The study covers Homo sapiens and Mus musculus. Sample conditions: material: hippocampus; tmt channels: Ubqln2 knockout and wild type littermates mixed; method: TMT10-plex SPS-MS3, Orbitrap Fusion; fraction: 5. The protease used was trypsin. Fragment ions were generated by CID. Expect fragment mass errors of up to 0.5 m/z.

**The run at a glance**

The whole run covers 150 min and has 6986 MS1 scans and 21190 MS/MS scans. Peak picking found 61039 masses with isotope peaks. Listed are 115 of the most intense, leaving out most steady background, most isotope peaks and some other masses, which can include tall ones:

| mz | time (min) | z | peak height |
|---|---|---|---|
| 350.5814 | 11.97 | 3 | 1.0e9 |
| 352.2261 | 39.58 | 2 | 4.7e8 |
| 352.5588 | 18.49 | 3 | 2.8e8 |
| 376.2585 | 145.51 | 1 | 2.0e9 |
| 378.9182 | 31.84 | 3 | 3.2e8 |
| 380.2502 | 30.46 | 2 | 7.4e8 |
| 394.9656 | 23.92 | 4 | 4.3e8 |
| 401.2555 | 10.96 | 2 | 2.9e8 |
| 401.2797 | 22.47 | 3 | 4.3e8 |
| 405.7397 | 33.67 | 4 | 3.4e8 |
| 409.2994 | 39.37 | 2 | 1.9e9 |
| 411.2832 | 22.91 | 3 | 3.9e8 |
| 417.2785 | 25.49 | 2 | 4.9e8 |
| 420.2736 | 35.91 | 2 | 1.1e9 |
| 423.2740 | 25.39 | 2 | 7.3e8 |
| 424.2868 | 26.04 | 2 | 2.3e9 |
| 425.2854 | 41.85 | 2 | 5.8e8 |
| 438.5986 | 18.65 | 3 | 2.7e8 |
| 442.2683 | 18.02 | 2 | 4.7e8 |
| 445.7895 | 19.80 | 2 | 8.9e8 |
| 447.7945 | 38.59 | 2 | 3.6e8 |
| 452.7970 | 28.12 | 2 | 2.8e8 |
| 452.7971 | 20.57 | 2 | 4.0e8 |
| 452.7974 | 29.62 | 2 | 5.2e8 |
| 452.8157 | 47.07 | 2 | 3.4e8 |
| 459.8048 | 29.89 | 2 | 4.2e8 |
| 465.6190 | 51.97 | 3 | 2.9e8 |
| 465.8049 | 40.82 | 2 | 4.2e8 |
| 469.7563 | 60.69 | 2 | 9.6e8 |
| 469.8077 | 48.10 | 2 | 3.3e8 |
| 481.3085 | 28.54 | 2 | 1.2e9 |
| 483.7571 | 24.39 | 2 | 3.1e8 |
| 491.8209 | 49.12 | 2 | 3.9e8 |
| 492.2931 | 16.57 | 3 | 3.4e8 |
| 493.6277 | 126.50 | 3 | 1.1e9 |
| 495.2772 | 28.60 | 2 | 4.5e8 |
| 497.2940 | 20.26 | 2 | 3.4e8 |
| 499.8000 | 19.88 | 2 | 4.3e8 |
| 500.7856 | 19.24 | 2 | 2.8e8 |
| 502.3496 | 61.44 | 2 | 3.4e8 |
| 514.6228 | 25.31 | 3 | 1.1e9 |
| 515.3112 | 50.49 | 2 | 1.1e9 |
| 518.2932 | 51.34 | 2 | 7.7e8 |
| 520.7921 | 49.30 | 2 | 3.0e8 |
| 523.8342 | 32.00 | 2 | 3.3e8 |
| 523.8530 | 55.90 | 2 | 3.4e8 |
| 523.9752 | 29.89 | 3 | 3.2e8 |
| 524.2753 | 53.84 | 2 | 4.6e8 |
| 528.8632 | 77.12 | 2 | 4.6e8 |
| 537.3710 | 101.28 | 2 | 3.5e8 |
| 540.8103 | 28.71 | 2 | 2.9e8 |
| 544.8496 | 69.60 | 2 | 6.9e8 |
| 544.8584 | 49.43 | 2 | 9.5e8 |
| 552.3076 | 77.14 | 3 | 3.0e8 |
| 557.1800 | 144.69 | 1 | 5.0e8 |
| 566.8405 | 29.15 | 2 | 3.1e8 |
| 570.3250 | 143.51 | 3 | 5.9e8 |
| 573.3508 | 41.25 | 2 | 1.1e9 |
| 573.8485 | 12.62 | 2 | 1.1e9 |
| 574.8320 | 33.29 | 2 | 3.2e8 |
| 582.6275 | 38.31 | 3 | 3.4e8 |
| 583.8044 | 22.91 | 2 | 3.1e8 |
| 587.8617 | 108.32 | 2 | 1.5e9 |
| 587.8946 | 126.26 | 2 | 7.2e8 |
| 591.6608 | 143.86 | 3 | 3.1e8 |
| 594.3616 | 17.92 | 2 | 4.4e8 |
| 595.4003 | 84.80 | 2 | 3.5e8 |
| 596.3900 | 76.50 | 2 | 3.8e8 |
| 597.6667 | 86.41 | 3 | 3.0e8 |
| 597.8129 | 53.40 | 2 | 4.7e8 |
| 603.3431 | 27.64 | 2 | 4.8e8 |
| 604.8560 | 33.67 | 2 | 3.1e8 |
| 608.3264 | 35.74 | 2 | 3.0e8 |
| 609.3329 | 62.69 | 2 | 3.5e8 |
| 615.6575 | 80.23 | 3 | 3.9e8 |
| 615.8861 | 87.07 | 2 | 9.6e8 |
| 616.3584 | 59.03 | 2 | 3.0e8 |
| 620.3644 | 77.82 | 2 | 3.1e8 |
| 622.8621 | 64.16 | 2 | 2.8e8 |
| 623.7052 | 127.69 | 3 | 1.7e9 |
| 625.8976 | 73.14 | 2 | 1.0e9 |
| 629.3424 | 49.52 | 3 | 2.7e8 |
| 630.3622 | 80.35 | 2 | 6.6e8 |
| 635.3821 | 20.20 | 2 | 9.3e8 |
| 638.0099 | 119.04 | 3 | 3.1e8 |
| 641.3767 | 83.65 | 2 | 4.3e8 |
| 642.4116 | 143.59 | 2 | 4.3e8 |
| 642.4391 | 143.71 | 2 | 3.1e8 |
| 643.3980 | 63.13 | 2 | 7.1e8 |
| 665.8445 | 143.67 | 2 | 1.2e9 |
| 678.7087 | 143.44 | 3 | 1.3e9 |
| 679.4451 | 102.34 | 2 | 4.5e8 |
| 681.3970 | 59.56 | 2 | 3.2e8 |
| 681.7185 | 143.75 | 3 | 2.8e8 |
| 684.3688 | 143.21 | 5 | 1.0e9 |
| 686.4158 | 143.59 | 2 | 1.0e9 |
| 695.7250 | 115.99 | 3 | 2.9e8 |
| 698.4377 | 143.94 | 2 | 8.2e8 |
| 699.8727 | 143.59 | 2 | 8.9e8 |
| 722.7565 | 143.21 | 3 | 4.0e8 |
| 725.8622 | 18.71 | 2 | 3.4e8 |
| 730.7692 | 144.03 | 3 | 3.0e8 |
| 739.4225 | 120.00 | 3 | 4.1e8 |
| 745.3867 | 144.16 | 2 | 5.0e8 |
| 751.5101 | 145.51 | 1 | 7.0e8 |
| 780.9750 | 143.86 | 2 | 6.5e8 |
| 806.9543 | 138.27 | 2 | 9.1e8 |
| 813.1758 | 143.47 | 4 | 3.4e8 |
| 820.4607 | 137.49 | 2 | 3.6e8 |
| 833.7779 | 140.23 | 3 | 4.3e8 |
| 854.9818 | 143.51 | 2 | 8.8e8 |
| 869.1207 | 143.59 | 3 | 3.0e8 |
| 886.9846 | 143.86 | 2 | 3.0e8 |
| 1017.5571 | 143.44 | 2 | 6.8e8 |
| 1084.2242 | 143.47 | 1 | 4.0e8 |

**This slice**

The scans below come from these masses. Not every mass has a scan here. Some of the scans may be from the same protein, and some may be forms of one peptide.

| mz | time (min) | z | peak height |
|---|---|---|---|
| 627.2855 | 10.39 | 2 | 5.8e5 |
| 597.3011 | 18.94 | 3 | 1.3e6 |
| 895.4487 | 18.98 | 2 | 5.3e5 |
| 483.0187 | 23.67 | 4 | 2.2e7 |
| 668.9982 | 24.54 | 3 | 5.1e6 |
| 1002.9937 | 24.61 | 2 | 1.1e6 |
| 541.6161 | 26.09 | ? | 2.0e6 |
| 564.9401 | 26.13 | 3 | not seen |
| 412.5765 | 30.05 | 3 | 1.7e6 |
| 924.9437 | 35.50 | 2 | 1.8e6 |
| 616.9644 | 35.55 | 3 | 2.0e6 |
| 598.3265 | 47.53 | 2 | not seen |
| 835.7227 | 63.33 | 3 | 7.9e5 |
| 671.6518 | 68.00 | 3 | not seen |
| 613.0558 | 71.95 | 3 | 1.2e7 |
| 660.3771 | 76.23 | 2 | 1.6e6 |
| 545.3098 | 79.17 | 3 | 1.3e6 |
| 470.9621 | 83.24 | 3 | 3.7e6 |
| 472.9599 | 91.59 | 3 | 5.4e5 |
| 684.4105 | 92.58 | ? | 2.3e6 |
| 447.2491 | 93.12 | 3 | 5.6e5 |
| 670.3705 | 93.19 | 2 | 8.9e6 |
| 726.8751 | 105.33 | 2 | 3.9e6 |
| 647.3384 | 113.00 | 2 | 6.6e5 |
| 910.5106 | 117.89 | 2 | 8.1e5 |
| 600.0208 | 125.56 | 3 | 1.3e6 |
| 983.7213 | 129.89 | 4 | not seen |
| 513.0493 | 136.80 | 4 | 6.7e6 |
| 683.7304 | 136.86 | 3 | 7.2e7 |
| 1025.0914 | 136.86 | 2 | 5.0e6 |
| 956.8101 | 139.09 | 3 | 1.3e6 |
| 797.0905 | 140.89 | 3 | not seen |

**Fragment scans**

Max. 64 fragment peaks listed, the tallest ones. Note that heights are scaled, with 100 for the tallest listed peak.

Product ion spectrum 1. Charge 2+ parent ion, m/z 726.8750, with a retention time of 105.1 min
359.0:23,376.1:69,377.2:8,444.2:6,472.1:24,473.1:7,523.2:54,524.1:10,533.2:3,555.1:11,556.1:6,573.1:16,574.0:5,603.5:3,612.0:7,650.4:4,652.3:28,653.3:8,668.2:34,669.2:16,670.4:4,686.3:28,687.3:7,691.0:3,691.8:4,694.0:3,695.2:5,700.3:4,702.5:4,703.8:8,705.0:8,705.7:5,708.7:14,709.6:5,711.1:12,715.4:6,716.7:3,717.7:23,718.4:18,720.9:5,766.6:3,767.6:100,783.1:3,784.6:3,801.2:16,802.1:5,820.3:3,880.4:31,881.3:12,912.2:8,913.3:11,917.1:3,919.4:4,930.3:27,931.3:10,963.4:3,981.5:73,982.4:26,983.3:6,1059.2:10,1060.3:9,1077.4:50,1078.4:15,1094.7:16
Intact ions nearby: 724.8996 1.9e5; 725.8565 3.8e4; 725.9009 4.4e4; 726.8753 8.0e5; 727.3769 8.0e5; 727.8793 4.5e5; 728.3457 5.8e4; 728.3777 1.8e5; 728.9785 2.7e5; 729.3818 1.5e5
Fragment ions: 376.1 y1 | 523.2 y2 | 652.3 y3 | 880.4 y5 | 981.5 y6 | 1094.7 y7 | 359.0 b3 | 472.1 b4 | 573.1 b5 | 686.3 b6 | 801.2 b7 | 930.3 b8 | 1077.4 b9 | 963.4 y6-H2O | 555.1 b5-H2O | 668.2 b6-H2O | 912.2 b8-H2O | 913.3 b8-NH3 | 717.7 prec-H2O^2+ | 377.2 y1 isotope | 473.1 b4 isotope | 524.1 y2 isotope | 574.0 b5 isotope | 653.3 y3 isotope | 687.3 b6 isotope | 802.1 b7 isotope | 881.3 y5 isotope | 931.3 b8 isotope | 982.4 y6 isotope | 1078.4 b9 isotope
Leading candidate: DDQITLDEFK[+229.1629] - 99%

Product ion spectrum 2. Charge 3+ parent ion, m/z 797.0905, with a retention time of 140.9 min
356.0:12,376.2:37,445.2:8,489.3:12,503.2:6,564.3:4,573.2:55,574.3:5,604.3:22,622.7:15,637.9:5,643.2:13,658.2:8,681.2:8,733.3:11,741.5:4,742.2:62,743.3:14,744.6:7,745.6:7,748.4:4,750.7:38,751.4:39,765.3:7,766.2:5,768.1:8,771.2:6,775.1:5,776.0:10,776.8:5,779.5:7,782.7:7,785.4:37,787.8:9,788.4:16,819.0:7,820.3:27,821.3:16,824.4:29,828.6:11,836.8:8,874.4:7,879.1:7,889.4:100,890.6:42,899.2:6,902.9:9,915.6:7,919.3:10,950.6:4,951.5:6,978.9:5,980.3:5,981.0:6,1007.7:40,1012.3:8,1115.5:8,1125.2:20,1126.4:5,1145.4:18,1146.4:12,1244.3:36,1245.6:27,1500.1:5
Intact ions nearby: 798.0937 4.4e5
Fragment ions: 376.2 y1 | 489.3 y2 | 604.3 y3 | 733.3 y4 | 820.3 y5 | 919.3 y6 | 1145.4 y8 | 573.2 y8^2+ | 637.9 y9^2+ | 751.4 y11^2+ | 824.4 y12^2+ | 643.2 b4 | 742.2 b5 | 889.4 b6 | 1115.5 b8 | 622.7 b9^2+ | 785.4 b12^2+ | 828.6 b13^2+ | 1007.7 b16^2+ | 564.3 y8-H2O^2+ | 743.3 b5 isotope | 821.3 y5 isotope | 1146.4 y8 isotope
Leading candidate: [+229.1629]-NEAVVFPEEPEVSEDLK[+229.1629] - 99%

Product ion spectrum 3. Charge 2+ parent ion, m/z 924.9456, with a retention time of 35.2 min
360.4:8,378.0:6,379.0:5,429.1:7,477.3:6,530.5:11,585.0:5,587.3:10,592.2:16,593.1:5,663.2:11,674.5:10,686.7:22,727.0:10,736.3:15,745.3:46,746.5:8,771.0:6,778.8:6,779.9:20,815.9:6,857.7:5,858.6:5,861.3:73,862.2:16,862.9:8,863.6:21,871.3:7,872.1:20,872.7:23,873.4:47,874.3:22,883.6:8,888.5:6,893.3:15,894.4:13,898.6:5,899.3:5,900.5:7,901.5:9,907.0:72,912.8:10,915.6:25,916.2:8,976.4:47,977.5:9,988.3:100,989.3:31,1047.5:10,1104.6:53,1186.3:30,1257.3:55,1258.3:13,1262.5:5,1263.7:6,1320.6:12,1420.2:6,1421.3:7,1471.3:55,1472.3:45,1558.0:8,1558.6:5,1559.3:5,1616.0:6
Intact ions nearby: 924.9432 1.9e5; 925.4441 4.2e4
Fragment ions: 378.0 y4 | 477.3 y5 | 592.2 y6 | 663.2 y7 | 861.3 y9 | 976.4 y10 | 1047.5 y11 | 1104.6 y12 | 1262.5 y14 | 429.1 b2 | 530.5 b3 | 587.3 b4 | 674.5 b5 | 745.3 b6 | 873.4 b8 | 988.3 b9 | 1186.3 b11 | 1257.3 b12 | 1558.6 b15 | 593.1 y6 isotope | 746.5 b6 isotope | 862.2 y9 isotope | 874.3 b8 isotope | 977.5 y10 isotope | 989.3 b9 isotope | 1258.3 b12 isotope
Leading candidate: [+229.1629]-AQTGSAGADPTADVSGQS - 99%

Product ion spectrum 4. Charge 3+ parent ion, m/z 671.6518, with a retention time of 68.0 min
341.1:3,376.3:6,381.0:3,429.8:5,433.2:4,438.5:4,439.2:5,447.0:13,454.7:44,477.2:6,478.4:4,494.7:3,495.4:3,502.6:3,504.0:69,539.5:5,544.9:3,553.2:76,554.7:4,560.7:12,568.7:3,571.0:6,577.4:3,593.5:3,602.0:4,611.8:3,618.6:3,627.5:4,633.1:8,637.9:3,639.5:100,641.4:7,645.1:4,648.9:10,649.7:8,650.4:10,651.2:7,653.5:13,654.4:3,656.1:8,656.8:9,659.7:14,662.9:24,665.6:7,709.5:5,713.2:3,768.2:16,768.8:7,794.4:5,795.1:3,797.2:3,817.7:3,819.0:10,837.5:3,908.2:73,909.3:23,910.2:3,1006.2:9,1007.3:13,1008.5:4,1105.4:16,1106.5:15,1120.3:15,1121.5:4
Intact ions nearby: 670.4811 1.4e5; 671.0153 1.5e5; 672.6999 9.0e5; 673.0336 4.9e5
Fragment ions: 908.2 y7 | 454.7 y7^2+ | 1007.3 y8 | 1120.3 y9 | 560.7 y9^2+ | 1105.4 b8 | 553.2 b8^2+ | 656.8 b10-H2O^2+ | 504.0 y8^2+ or b7^2+ | 909.3 y7 isotope | 1008.5 y8 isotope | 1121.5 y9 isotope
Leading candidate: [+229.1629]-SSEM[+15.9949]NVLVPQDDDYR - 80%

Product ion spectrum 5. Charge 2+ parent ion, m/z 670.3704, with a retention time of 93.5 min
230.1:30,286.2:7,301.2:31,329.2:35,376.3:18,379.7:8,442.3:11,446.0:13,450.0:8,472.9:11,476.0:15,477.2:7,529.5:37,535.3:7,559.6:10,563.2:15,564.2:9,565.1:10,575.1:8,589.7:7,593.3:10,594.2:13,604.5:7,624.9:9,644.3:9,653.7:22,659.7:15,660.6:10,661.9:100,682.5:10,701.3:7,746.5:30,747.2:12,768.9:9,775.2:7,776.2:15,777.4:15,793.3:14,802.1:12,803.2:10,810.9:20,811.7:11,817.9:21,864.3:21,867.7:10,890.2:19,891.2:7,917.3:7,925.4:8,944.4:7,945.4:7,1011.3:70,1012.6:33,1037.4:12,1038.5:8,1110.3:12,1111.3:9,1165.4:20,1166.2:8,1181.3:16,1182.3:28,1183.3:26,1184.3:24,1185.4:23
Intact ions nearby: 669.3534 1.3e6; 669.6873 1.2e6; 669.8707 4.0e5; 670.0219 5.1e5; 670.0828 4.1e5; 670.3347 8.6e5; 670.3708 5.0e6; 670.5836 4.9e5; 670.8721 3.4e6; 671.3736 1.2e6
Fragment ions: 450.0 y3 | 777.4 y6 | 864.3 y7 | 1011.3 y8 | 329.2 b1 | 476.0 b2 | 563.2 b3 | 776.2 b5 | 890.2 b6 | 1037.4 b7 | 1165.4 b8 | 644.3 b4-H2O | 301.2 a1 | 535.3 a3 | 891.2 b6 isotope | 1038.5 b7 isotope | 1166.2 b8 isotope
Leading candidate: [+229.1629]-VFSVNNFQR - 99%

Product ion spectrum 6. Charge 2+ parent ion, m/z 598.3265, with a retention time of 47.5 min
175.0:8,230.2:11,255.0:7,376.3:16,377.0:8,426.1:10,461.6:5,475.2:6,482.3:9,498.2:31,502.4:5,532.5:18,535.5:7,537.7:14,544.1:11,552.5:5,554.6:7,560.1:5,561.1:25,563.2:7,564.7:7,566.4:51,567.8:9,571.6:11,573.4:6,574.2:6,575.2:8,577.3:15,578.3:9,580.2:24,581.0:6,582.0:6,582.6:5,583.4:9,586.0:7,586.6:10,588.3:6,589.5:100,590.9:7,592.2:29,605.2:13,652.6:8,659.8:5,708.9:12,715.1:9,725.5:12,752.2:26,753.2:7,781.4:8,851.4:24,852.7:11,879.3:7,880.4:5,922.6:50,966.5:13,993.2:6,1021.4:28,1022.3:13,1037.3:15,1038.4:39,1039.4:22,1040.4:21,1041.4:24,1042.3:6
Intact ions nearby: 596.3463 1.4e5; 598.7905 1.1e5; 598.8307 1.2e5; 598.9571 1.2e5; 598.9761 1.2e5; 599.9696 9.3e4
Fragment ions: 175.0 y1 | 879.3 y7 | 605.2 b3 | 752.2 b4 | 851.4 b5 | 922.6 b6 | 1021.4 b7 | 574.2 y5-NH3 | 588.3 b3-NH3 | 577.3 a3 | 589.5 prec-H2O^2+ | 753.2 b4 isotope | 1022.3 b7 isotope
Leading candidate: [+229.1629]-SC[+57.0215]QFVAVR - 98%

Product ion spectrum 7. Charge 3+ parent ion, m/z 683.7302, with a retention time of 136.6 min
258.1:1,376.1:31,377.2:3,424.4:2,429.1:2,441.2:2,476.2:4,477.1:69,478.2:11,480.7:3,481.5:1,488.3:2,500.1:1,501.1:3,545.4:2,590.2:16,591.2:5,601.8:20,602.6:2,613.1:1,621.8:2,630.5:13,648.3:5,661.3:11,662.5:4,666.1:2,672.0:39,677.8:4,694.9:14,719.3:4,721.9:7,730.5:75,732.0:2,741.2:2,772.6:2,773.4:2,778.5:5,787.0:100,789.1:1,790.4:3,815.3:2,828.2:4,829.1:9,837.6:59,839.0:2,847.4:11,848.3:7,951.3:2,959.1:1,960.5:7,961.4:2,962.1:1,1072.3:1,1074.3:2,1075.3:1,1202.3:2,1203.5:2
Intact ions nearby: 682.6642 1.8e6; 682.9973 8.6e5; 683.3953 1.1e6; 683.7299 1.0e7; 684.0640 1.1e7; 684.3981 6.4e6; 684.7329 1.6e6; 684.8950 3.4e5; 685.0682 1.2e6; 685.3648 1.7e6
Fragment ions: 376.1 y1 | 477.1 y2 | 590.2 y3 | 661.3 y4 | 790.4 y5 | 501.1 b3 | 648.3 b4 | 719.3 b5 | 960.5 b7 | 480.7 b7^2+ | 630.5 b10^2+ | 694.9 b11^2+ | 730.5 b12^2+ | 787.0 b13^2+ | 837.6 b14^2+ | 601.8 y9^2+ or b9^2+ | 847.4 y6 or b6 | 677.8 prec-H2O^3+ | 377.2 y1 isotope | 478.2 y2 isotope | 591.2 y3 isotope | 662.5 y4 isotope | 961.4 b7 isotope
Leading candidate: [+229.1629]-SALFAQLNQGEAITK[+229.1629] - 99%

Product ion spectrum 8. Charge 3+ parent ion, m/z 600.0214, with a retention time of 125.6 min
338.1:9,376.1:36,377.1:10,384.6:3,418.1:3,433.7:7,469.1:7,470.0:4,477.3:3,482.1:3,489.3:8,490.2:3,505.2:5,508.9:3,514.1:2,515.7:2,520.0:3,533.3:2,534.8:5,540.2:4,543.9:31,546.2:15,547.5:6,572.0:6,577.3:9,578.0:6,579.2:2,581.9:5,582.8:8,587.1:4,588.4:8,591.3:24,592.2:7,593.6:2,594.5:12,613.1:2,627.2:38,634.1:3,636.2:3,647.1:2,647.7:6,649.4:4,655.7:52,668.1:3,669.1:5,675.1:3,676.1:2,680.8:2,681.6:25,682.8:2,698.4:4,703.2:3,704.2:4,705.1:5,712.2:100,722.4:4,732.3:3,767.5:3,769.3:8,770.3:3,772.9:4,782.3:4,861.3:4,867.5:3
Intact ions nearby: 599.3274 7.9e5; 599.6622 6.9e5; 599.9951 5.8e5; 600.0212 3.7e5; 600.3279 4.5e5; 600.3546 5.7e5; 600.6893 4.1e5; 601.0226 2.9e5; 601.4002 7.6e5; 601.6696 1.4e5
Fragment ions: 376.1 y1 | 489.3 y2 | 546.2 y3 | 732.3 y5 | 861.3 y6 | 767.5 b7 | 591.3 b11^2+ | 627.2 b12^2+ | 655.7 b13^2+ | 712.2 b14^2+ | 582.8 b11-H2O^2+ or b11-NH3^2+ | 377.1 y1 isotope | 490.2 y2 isotope
Leading candidate: [+229.1629]-APGVAAAVAEDAGLK[+229.1629] - 90%

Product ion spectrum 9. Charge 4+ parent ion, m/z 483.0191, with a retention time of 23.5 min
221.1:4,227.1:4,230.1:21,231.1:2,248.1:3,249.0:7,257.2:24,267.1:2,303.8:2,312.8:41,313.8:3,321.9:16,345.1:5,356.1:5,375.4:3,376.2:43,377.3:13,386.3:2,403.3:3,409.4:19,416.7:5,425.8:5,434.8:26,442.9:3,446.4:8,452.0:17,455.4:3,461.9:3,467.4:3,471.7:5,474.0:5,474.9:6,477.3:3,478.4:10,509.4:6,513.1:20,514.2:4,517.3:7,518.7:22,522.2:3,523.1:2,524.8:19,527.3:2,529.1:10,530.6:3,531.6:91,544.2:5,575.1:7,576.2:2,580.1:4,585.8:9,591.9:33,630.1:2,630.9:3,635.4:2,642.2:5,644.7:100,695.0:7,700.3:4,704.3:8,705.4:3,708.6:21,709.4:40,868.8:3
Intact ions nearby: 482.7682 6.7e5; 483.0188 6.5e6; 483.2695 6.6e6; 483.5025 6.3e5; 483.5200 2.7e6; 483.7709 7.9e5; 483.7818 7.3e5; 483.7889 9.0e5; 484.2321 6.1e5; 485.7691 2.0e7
Fragment ions: 376.2 y1 | 513.1 y2 | 257.2 y2^2+ | 642.2 y3 | 321.9 y3^2+ | 434.8 y5^2+ | 409.4 y6^3+ | 529.1 y9^3+ | 345.1 b1 | 575.1 b3 | 704.3 b4 | 531.6 b5^2+ | 644.7 b7^2+ | 708.6 b8^2+ | 518.7 b9^3+ | 478.4 prec-H2O^4+ | 377.3 y1 isotope | 514.2 y2 isotope | 576.2 b3 isotope | 705.4 b4 isotope
Leading candidate: [+229.1629]-DTEEK[+229.1629]PEEHK[+229.1629] - 99%

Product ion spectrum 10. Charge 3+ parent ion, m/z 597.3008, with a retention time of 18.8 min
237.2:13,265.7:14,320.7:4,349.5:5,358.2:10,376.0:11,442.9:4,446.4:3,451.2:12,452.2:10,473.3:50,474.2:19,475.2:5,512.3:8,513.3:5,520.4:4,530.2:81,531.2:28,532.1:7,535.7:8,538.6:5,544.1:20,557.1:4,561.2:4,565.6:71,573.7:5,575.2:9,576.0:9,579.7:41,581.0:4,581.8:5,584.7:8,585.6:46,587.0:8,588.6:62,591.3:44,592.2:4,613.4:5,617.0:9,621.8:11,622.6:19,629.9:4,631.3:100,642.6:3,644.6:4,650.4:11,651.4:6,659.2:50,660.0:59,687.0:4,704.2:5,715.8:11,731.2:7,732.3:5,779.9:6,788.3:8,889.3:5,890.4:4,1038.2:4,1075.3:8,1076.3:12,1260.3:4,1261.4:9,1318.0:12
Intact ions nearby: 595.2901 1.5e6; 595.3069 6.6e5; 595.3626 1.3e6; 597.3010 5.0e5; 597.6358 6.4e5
Fragment ions: 376.0 y1 | 473.3 y2 | 237.2 y2^2+ | 451.2 y7^2+ | 544.1 y10^2+ | 715.8 y14^2+ | 788.3 y16^2+ | 617.0 b7 | 704.2 b8 | 889.3 b11 | 1075.3 b13 | 659.2 b16^2+ | 650.4 b16-H2O^2+ | 265.7 y3^2+ or b6^2+ | 358.2 y1-H2O or y5^2+ | 512.3 y3-H2O or b6-H2O | 530.2 y3 or b6 | 621.8 b15-H2O^2+ or y12-H2O^2+ | 591.3 prec-H2O^3+ | 474.2 y2 isotope
Leading candidate: SQGSGLSSGGAGEGQGPK[+229.1629] - 99%

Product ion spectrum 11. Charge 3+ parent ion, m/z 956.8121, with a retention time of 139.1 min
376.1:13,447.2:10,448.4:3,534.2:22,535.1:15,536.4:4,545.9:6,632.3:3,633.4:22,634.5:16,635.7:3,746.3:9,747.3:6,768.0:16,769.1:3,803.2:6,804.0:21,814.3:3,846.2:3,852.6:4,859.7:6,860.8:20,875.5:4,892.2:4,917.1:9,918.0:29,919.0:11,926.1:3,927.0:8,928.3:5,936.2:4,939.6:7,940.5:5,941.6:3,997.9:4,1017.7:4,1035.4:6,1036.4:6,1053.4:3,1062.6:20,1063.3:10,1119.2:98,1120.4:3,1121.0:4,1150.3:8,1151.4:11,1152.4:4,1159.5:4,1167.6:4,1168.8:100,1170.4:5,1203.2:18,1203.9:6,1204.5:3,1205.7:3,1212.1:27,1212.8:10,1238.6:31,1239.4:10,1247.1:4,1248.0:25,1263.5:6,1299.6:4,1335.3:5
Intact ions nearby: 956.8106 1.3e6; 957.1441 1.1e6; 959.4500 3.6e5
Fragment ions: 376.1 y1 | 447.2 y2 | 534.2 y3 | 633.4 y4 | 746.3 y5 | 875.5 y6 | 1035.4 y7 | 1150.3 y8 | 1263.5 y9 | 632.3 y9^2+ | 814.3 b5 | 768.0 b11^2+ | 803.2 b12^2+ | 859.7 b13^2+ | 917.1 b14^2+ | 1247.1 b20^2+
Leading candidate: [+229.1629]-TEGC[+57.0215]HLYLSEDALDC[+57.0215]EIVSAK[+229.1629] - 60%; or [+229.1629]-TEGC[+57.0215]HIYLSEDALDC[+57.0215]EIVSAK[+229.1629] - 35%
Mass alone cannot separate the I and L versions.

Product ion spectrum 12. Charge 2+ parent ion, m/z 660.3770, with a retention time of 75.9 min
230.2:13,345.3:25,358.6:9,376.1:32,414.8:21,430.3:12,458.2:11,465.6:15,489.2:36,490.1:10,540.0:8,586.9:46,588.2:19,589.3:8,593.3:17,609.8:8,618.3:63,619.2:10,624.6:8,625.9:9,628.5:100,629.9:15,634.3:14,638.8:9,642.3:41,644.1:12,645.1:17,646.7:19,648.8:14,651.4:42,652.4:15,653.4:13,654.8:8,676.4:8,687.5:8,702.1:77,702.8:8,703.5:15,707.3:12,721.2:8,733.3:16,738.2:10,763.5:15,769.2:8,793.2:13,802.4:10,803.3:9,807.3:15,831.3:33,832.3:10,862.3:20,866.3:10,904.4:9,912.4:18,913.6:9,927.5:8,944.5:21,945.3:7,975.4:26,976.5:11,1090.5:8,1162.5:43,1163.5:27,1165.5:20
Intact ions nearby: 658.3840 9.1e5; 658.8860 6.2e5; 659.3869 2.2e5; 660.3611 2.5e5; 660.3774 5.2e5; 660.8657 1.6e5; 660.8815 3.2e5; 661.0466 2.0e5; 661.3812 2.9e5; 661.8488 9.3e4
Fragment ions: 376.1 y1 | 489.2 y2 | 618.3 y3 | 733.3 y4 | 862.3 y5 | 975.4 y6 | 458.2 b2 | 702.1 b4 | 831.3 b5 | 944.5 b6 | 651.4 prec-H2O^2+ | 490.1 y2 isotope | 619.2 y3 isotope | 832.3 b5 isotope | 976.5 y6 isotope
Leading candidate: [+229.1629]-DIEDEIK[+229.1629] - 90%; or [+229.1629]-DELDELK[+229.1629] - 5%
More than one sequence is compatible with the scan.

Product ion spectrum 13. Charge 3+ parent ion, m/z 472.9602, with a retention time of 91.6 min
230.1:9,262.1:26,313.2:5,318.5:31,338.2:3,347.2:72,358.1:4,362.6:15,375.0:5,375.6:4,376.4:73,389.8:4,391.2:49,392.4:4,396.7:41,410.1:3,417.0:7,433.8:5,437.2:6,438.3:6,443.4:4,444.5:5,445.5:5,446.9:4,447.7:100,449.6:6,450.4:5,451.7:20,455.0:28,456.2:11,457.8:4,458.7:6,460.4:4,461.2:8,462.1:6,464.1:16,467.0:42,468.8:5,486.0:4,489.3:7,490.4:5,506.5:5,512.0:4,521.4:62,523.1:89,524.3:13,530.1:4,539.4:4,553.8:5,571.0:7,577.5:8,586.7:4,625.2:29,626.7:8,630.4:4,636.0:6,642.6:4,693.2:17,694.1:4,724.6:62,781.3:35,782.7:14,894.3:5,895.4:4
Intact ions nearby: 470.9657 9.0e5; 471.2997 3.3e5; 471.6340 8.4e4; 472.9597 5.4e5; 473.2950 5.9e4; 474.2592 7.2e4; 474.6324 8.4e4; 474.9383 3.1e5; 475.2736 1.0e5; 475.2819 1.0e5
Fragment ions: 376.4 y1 | 523.1 y2 | 262.1 y2^2+ | 318.5 y3^2+ | 693.2 y4 | 347.2 y4^2+ | 396.7 y5^2+ | 530.1 y8^2+ | 455.0 b2 | 625.2 b4 | 724.6 b5 | 362.6 b5^2+ | 781.3 b6 | 391.2 b6^2+ | 447.7 b7^2+ | 521.4 b8^2+ | 467.0 prec-H2O^3+ | 524.3 y2 isotope | 694.1 y4 isotope
Leading candidate: [+229.1629]-QPGIVGLM[+15.9949]K[+229.1629] - 99%

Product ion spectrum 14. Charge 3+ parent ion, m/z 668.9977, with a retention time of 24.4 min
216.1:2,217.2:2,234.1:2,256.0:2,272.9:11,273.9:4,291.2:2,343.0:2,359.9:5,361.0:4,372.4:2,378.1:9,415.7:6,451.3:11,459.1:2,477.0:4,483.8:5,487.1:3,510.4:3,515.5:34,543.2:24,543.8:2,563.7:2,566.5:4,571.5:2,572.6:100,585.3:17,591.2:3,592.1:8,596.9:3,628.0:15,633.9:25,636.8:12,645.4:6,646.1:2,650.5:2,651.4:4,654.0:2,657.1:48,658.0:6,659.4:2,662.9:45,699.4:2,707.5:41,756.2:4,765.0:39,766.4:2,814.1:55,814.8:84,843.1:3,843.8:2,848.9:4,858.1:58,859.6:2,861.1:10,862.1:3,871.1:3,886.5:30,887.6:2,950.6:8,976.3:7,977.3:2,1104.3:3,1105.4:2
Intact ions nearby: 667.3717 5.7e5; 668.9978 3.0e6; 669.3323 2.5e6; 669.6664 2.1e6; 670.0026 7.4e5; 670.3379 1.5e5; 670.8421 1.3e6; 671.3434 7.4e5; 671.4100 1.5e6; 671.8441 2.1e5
Against scan 3, the neutral mass is about 156.09 Da heavier. Recurring here: scan 3's y4, y5, y6, y9, y10 and y12. Shifted by that mass: that scan's b2 to 585.3 (b3 here).
Fragment ions: 234.1 y2 | 291.2 y3 | 378.1 y4 | 477.0 y5 | 592.1 y6 | 861.1 y9 | 976.3 y10 | 1104.3 y12 | 585.3 b3 | 415.7 b6^2+ | 451.3 b7^2+ | 515.5 b9^2+ | 572.6 b10^2+ | 707.5 b13^2+ | 765.0 b14^2+ | 814.8 b15^2+ | 858.1 b16^2+ | 886.5 b17^2+ | 950.6 b18^2+ | 272.9 y3-H2O | 646.1 y7-NH3 | 862.1 y9 isotope | 977.3 y10 isotope | 1105.4 y12 isotope
Leading candidate: [+229.1629]-RAQTGSAGADPTADVSGQS - 99%

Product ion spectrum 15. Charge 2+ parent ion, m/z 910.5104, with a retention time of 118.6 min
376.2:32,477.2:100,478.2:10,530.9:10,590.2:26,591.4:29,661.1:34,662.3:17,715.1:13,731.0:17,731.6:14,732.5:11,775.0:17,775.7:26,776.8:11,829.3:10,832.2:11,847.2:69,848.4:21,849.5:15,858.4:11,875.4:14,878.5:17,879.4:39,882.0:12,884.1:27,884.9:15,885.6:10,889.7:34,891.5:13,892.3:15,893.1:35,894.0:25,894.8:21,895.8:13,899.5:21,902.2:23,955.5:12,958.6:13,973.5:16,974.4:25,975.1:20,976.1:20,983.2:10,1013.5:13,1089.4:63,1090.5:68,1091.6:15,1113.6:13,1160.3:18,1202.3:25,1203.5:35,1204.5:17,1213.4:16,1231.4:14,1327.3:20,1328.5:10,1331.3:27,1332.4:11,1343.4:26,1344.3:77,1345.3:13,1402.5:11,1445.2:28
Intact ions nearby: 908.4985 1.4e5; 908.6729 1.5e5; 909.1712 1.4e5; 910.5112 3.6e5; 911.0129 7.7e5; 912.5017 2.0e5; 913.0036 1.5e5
Compared with scan 7, the neutral mass is about 229.16 Da lighter. The peaks in common include scan 7's y1, y2, y3 and y4.
Fragment ions: 376.2 y1 | 477.2 y2 | 590.2 y3 | 661.1 y4 | 847.2 y6 | 1089.4 y8 | 775.0 y12^2+ | 973.5 b9 | 1343.4 b13 | 829.3 y6-H2O | 955.5 b9-H2O | 1213.4 b12-NH3 | 478.2 y2 isotope | 848.4 y6 isotope
Leading candidate: SALFAQLNQGEAITK[+229.1629] - 99%

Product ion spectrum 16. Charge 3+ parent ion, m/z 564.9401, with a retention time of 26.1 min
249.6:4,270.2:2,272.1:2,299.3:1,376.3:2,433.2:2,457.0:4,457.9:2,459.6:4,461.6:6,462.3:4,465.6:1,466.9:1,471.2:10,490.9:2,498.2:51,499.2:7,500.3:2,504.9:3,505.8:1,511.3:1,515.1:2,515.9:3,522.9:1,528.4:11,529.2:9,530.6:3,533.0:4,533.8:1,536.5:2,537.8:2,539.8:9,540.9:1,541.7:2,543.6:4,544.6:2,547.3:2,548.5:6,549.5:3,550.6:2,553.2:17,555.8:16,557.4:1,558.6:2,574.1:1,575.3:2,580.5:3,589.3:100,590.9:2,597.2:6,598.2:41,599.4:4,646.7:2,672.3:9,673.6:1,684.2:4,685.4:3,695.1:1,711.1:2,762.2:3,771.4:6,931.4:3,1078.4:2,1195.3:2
Fragment ions: 272.1 y2 | 498.2 y4 | 249.6 y4^2+ | 597.2 y5 | 684.2 y6 | 771.4 y7 | 931.4 y8 | 530.6 y9^2+ | 762.2 b5 | 461.6 b6^2+ | 1195.3 b9 | 598.2 b9^2+ | 646.7 b10^2+ | 1078.4 b8-H2O | 539.8 b8-H2O^2+ | 589.3 b9-H2O^2+ | 499.2 y4 isotope
Leading candidate: [+229.1629]-TSDTQC[+57.0215]SSVPEPR - 99%

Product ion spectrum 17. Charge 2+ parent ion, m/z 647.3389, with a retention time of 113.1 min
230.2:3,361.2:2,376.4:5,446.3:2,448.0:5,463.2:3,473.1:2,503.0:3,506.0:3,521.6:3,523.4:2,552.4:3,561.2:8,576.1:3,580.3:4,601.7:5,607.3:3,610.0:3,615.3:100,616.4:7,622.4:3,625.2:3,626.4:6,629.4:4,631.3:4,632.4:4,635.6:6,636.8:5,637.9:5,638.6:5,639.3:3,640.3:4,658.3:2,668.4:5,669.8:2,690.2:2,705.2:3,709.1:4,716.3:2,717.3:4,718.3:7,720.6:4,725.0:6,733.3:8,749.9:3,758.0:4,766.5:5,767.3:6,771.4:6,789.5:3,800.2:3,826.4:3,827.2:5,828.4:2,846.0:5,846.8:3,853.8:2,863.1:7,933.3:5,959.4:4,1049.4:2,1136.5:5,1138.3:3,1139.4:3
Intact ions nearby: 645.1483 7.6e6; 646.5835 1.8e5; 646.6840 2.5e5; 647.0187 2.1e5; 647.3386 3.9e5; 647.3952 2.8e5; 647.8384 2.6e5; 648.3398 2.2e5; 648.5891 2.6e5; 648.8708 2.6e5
Fragment ions: 733.3 y6 | 933.3 y8 | 361.2 b1 | 561.2 b3 | 658.3 b4 | 771.4 b5 | 959.4 b7 | 506.0 y4-NH3 | 716.3 y6-NH3 | 640.3 b4-H2O
Leading candidate: [+229.1629]-MSLPIGMC[+57.0215]R - 90%

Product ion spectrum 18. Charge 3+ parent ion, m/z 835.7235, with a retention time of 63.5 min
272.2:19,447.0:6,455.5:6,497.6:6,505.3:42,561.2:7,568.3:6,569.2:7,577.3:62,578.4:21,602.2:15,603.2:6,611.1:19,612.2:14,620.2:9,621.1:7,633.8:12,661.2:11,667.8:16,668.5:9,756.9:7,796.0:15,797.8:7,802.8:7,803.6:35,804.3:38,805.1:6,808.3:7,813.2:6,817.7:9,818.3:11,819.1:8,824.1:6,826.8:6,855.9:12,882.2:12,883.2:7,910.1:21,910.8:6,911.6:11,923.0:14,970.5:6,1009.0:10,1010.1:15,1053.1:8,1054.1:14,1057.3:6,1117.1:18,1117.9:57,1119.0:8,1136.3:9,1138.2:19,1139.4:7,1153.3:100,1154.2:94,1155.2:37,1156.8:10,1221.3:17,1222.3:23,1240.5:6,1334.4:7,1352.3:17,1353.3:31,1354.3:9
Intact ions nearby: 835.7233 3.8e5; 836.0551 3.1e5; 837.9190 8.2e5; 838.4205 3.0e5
Fragment ions: 661.2 y5 | 1153.3 y10 | 577.3 y10^2+ | 633.8 y11^2+ | 796.0 b5 | 910.1 b6 | 1009.0 b7 | 505.3 b7^2+ | 1138.2 b8 | 620.2 b9^2+ | 1352.3 b10 | 923.0 b15^2+ | 1053.1 b17^2+ | 1117.9 b18^2+ | 1221.3 b9-H2O | 1222.3 b9-NH3 | 1334.4 b10-H2O | 667.8 b10-H2O^2+ | 1156.8 b19-H2O^2+ | 882.2 a6
Leading candidate: [+229.1629]-YSNSDNVETIPNSGHMEEPR - 99%

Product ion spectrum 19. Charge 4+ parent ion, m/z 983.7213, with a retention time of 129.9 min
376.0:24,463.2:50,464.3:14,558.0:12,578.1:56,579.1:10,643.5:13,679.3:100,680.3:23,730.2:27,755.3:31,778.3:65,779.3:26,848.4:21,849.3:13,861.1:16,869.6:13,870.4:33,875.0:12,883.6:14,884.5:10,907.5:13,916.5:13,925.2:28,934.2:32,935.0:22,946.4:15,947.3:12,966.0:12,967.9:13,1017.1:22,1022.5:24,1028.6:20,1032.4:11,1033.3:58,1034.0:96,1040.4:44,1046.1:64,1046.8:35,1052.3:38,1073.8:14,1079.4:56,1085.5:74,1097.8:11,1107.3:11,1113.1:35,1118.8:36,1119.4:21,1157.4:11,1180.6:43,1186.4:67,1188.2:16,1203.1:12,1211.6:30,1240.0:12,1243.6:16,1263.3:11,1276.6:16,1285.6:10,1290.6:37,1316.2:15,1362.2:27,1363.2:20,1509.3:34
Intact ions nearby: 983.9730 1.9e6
Fragment ions: 376.0 y1 | 463.2 y2 | 578.1 y3 | 679.3 y4 | 778.3 y5 | 1118.8 y20^2+ | 1285.6 y23^2+ | 558.0 b3 | 730.2 b5 | 946.4 b7 | 1263.3 b10 | 1033.3 b18^2+ | 1097.8 b19^2+ | 1211.6 b21^2+ | 1240.0 b22^2+ | 1290.6 b23^2+ | 1276.6 y23-H2O^2+ | 967.9 b17-H2O^2+ | 464.3 y2 isotope | 579.1 y3 isotope | 680.3 y4 isotope | 779.3 y5 isotope
Leading candidate: [+229.1629]-LSQTASEDSDVFGEADAIQNNGTSAEDTAVTDSK[+229.1629] - 90%

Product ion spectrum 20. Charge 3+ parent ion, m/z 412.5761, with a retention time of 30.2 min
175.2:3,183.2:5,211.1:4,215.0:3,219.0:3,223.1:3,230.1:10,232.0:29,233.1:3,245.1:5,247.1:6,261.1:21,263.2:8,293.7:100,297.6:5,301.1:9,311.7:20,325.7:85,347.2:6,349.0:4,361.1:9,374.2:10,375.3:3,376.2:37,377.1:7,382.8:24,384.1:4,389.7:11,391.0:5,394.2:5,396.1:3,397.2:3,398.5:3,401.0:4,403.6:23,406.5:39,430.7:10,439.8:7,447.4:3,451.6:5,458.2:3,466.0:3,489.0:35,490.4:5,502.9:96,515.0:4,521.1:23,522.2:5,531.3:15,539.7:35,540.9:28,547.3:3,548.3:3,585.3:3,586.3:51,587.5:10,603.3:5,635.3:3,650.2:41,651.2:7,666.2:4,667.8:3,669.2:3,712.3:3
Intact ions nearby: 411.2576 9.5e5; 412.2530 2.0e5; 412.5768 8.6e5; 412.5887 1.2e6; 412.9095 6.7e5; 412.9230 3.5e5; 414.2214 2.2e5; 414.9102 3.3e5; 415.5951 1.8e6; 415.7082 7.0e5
Fragment ions: 376.2 y1 | 586.3 y3 | 293.7 y3^2+ | 521.1 b3 | 261.1 b3^2+ | 650.2 b4 | 325.7 b4^2+ | 374.2 b5^2+ | 430.7 b6^2+ or y6^2+ | 406.5 prec-H2O^3+ | 522.2 b3 isotope | 587.5 y3 isotope | 651.2 b4 isotope
Leading candidate: [+229.1629]-M[+15.9949]SGEPIK[+229.1629] - 85%

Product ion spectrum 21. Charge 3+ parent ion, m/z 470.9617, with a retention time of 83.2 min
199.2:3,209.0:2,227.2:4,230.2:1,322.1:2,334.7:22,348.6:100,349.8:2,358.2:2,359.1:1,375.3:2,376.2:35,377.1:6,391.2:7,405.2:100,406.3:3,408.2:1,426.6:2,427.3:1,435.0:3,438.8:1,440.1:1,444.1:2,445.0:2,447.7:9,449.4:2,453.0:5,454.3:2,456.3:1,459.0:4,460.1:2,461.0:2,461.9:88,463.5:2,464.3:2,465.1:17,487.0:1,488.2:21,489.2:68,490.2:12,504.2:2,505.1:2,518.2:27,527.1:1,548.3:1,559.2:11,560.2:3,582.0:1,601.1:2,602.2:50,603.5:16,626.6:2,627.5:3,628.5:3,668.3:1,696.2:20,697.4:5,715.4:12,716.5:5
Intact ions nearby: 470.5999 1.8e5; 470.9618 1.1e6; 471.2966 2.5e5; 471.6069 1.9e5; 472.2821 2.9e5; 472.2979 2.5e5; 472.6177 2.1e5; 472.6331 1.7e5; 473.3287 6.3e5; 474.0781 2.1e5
Fragment ions: 376.2 y1 | 489.2 y2 | 602.2 y3 | 715.4 y4 | 488.2 b2 | 559.2 b3 | 696.2 b4 | 348.6 b4^2+ | 405.2 b5^2+ | 461.9 b6^2+ | 465.1 prec-H2O^3+ | 377.1 y1 isotope | 490.2 y2 isotope | 560.2 b3 isotope | 697.4 b4 isotope | 716.5 y4 isotope
Leading candidate: [+229.1629]-EEAHLLLK[+229.1629] - 99%

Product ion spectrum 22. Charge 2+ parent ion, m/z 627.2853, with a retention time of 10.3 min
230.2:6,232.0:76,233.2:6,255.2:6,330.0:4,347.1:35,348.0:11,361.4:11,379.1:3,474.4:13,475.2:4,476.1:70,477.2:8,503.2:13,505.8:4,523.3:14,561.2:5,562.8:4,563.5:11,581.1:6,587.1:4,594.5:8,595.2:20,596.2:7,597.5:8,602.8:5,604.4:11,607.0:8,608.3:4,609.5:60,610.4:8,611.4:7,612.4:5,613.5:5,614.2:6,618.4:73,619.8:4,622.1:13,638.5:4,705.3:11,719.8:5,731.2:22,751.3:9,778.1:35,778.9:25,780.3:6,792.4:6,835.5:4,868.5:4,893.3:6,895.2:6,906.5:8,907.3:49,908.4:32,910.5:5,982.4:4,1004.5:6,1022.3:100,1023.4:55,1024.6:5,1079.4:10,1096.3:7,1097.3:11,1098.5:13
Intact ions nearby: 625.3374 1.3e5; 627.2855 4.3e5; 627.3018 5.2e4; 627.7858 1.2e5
Fragment ions: 232.0 y2 | 347.1 y3 | 778.1 y8 | 893.3 y9 | 476.1 b2 | 705.3 b5 | 792.4 b6 | 907.3 b7 | 1022.3 b8 | 1079.4 b9 | 330.0 y3-NH3 | 361.4 y7^2+ or b1 | 618.4 prec-H2O^2+ | 477.2 b2 isotope | 908.4 b7 isotope | 1023.4 b8 isotope
Leading candidate: [+229.1629]-MDGTASDDGR - 99%

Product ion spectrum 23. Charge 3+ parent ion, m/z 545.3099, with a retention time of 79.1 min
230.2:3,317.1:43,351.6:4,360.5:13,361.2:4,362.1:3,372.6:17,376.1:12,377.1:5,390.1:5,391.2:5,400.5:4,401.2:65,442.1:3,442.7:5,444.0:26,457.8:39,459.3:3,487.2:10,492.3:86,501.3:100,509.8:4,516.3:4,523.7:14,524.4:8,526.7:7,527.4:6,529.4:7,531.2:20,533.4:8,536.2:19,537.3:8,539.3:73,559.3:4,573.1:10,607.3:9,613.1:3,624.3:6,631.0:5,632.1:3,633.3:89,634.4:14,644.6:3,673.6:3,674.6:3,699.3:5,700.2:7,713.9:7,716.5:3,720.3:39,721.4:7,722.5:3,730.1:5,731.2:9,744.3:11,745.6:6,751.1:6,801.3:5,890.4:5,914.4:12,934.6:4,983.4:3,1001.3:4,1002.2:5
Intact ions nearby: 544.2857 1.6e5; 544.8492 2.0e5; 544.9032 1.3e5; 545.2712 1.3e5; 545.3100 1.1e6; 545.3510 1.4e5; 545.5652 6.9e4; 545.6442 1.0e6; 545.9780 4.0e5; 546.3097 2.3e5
Fragment ions: 376.1 y1 | 536.2 y2 | 633.3 y3 | 317.1 y3^2+ | 720.3 y4 | 360.5 y4^2+ | 890.4 y6 | 607.3 b3 | 744.3 b4 | 372.6 b4^2+ | 801.3 b5 | 401.2 b5^2+ | 914.4 b6 | 457.8 b6^2+ | 501.3 b7^2+ | 983.4 b7-H2O | 492.3 b7-H2O^2+ | 539.3 prec-H2O^3+ | 537.3 y2 isotope | 634.4 y3 isotope | 721.4 y4 isotope
Leading candidate: [+229.1629]-LTYHGLSPC[+57.0215]K[+229.1629] - 99%

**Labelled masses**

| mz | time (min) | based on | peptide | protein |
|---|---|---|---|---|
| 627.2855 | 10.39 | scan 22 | [+229.1629]-MDGTASDDGR | Clasp2 |
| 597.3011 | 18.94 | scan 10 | SQGSGLSSGGAGEGQGPK[+229.1629] | Eprs1 |
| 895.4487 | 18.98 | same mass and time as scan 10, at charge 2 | SQGSGLSSGGAGEGQGPK[+229.1629] | Eprs1 |
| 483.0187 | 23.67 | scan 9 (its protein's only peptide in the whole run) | [+229.1629]-DTEEK[+229.1629]PEEHK[+229.1629] | Ccsap (rests on one peptide) |
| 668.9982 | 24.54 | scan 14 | [+229.1629]-RAQTGSAGADPTADVSGQS | Clasp2 |
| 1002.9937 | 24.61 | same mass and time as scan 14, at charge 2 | [+229.1629]-RAQTGSAGADPTADVSGQS | Clasp2 |
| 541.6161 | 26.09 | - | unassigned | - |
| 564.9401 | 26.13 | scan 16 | [+229.1629]-TSDTQC[+57.0215]SSVPEPR | Csmd1 |
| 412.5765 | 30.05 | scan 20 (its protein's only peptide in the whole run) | [+229.1629]-M[+15.9949]SGEPIK[+229.1629] | Rprd2 (rests on one peptide) |
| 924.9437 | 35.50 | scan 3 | [+229.1629]-AQTGSAGADPTADVSGQS | Clasp2 |
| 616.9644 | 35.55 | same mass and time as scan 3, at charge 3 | [+229.1629]-AQTGSAGADPTADVSGQS | Clasp2 |
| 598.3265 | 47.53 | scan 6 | [+229.1629]-SC[+57.0215]QFVAVR | Eprs1 |
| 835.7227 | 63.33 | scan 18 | [+229.1629]-YSNSDNVETIPNSGHMEEPR | Gpr158 |
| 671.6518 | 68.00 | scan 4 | [+229.1629]-SSEM[+15.9949]NVLVPQDDDYR (uncertain) | Cap2, if the peptide is right |
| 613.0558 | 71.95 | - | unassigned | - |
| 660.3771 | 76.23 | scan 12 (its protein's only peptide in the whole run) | [+229.1629]-DIEDEIK[+229.1629] | Enpp2 (rests on one peptide) |
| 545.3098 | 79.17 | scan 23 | [+229.1629]-LTYHGLSPC[+57.0215]K[+229.1629] | Rnf14 |
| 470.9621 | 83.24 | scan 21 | [+229.1629]-EEAHLLLK[+229.1629] | Csmd1 |
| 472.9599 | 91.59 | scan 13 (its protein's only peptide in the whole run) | [+229.1629]-QPGIVGLM[+15.9949]K[+229.1629] | Thyn1 (rests on one peptide) |
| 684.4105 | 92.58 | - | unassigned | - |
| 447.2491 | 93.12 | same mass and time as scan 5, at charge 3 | [+229.1629]-VFSVNNFQR | Gpr158 |
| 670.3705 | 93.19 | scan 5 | [+229.1629]-VFSVNNFQR | Gpr158 |
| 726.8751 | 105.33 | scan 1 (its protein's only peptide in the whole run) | DDQITLDEFK[+229.1629] | Vsnl1 (rests on one peptide) |
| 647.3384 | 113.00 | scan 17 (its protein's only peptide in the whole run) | [+229.1629]-MSLPIGMC[+57.0215]R | P33monox (rests on one peptide) |
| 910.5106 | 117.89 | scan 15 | SALFAQLNQGEAITK[+229.1629] | Cap2 |
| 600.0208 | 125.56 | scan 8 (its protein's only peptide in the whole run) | [+229.1629]-APGVAAAVAEDAGLK[+229.1629] | Dcun1d5 (rests on one peptide) |
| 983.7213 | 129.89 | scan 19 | [+229.1629]-LSQTASEDSDVFGEADAIQNNGTSAEDTAVTDSK[+229.1629] | Mbp |
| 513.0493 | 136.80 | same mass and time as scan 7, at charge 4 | [+229.1629]-SALFAQLNQGEAITK[+229.1629] | Cap2 |
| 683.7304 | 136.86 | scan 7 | [+229.1629]-SALFAQLNQGEAITK[+229.1629] | Cap2 |
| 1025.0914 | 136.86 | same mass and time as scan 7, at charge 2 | [+229.1629]-SALFAQLNQGEAITK[+229.1629] | Cap2 |
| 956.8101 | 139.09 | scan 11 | [+229.1629]-TEGC[+57.0215]HLYLSEDALDC[+57.0215]EIVSAK[+229.1629] (I or L uncertain) | Cap2 |
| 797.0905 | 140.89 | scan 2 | [+229.1629]-NEAVVFPEEPEVSEDLK[+229.1629] | Camkk1 |

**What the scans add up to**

- Scans 3, 14 and 22: 3 peptides of CLIP-associating protein 2 (Clasp2, Q8BRT1). These scans cover residues 421-430 and 1268-1286 of its 1286 residues.
- Scans 5 and 18: 2 peptides of Metabotropic glycine receptor (Gpr158, Q8C419). These scans cover residues 363-371 and 943-962 of its 1200 residues.
- Scans 6 and 10: 2 peptides of Bifunctional glutamate/proline--tRNA ligase (Eprs1, Q8CGC7). These scans cover residues 992-1009 and 1376-1383 of its 1512 residues.
- Scans 7, 11 and 15: 2 peptides of Adenylyl cyclase-associated protein 2 (Cap2, Q9CYT6). These scans cover residues 261-275 and 415-435 of its 476 residues. Scan 4 may belong here too.
- Scans 16 and 21: 2 peptides of CUB and sushi domain-containing protein 1 (Csmd1, Q923L3). These scans cover residues 1736-1748 and 3406-3413 of its 3564 residues.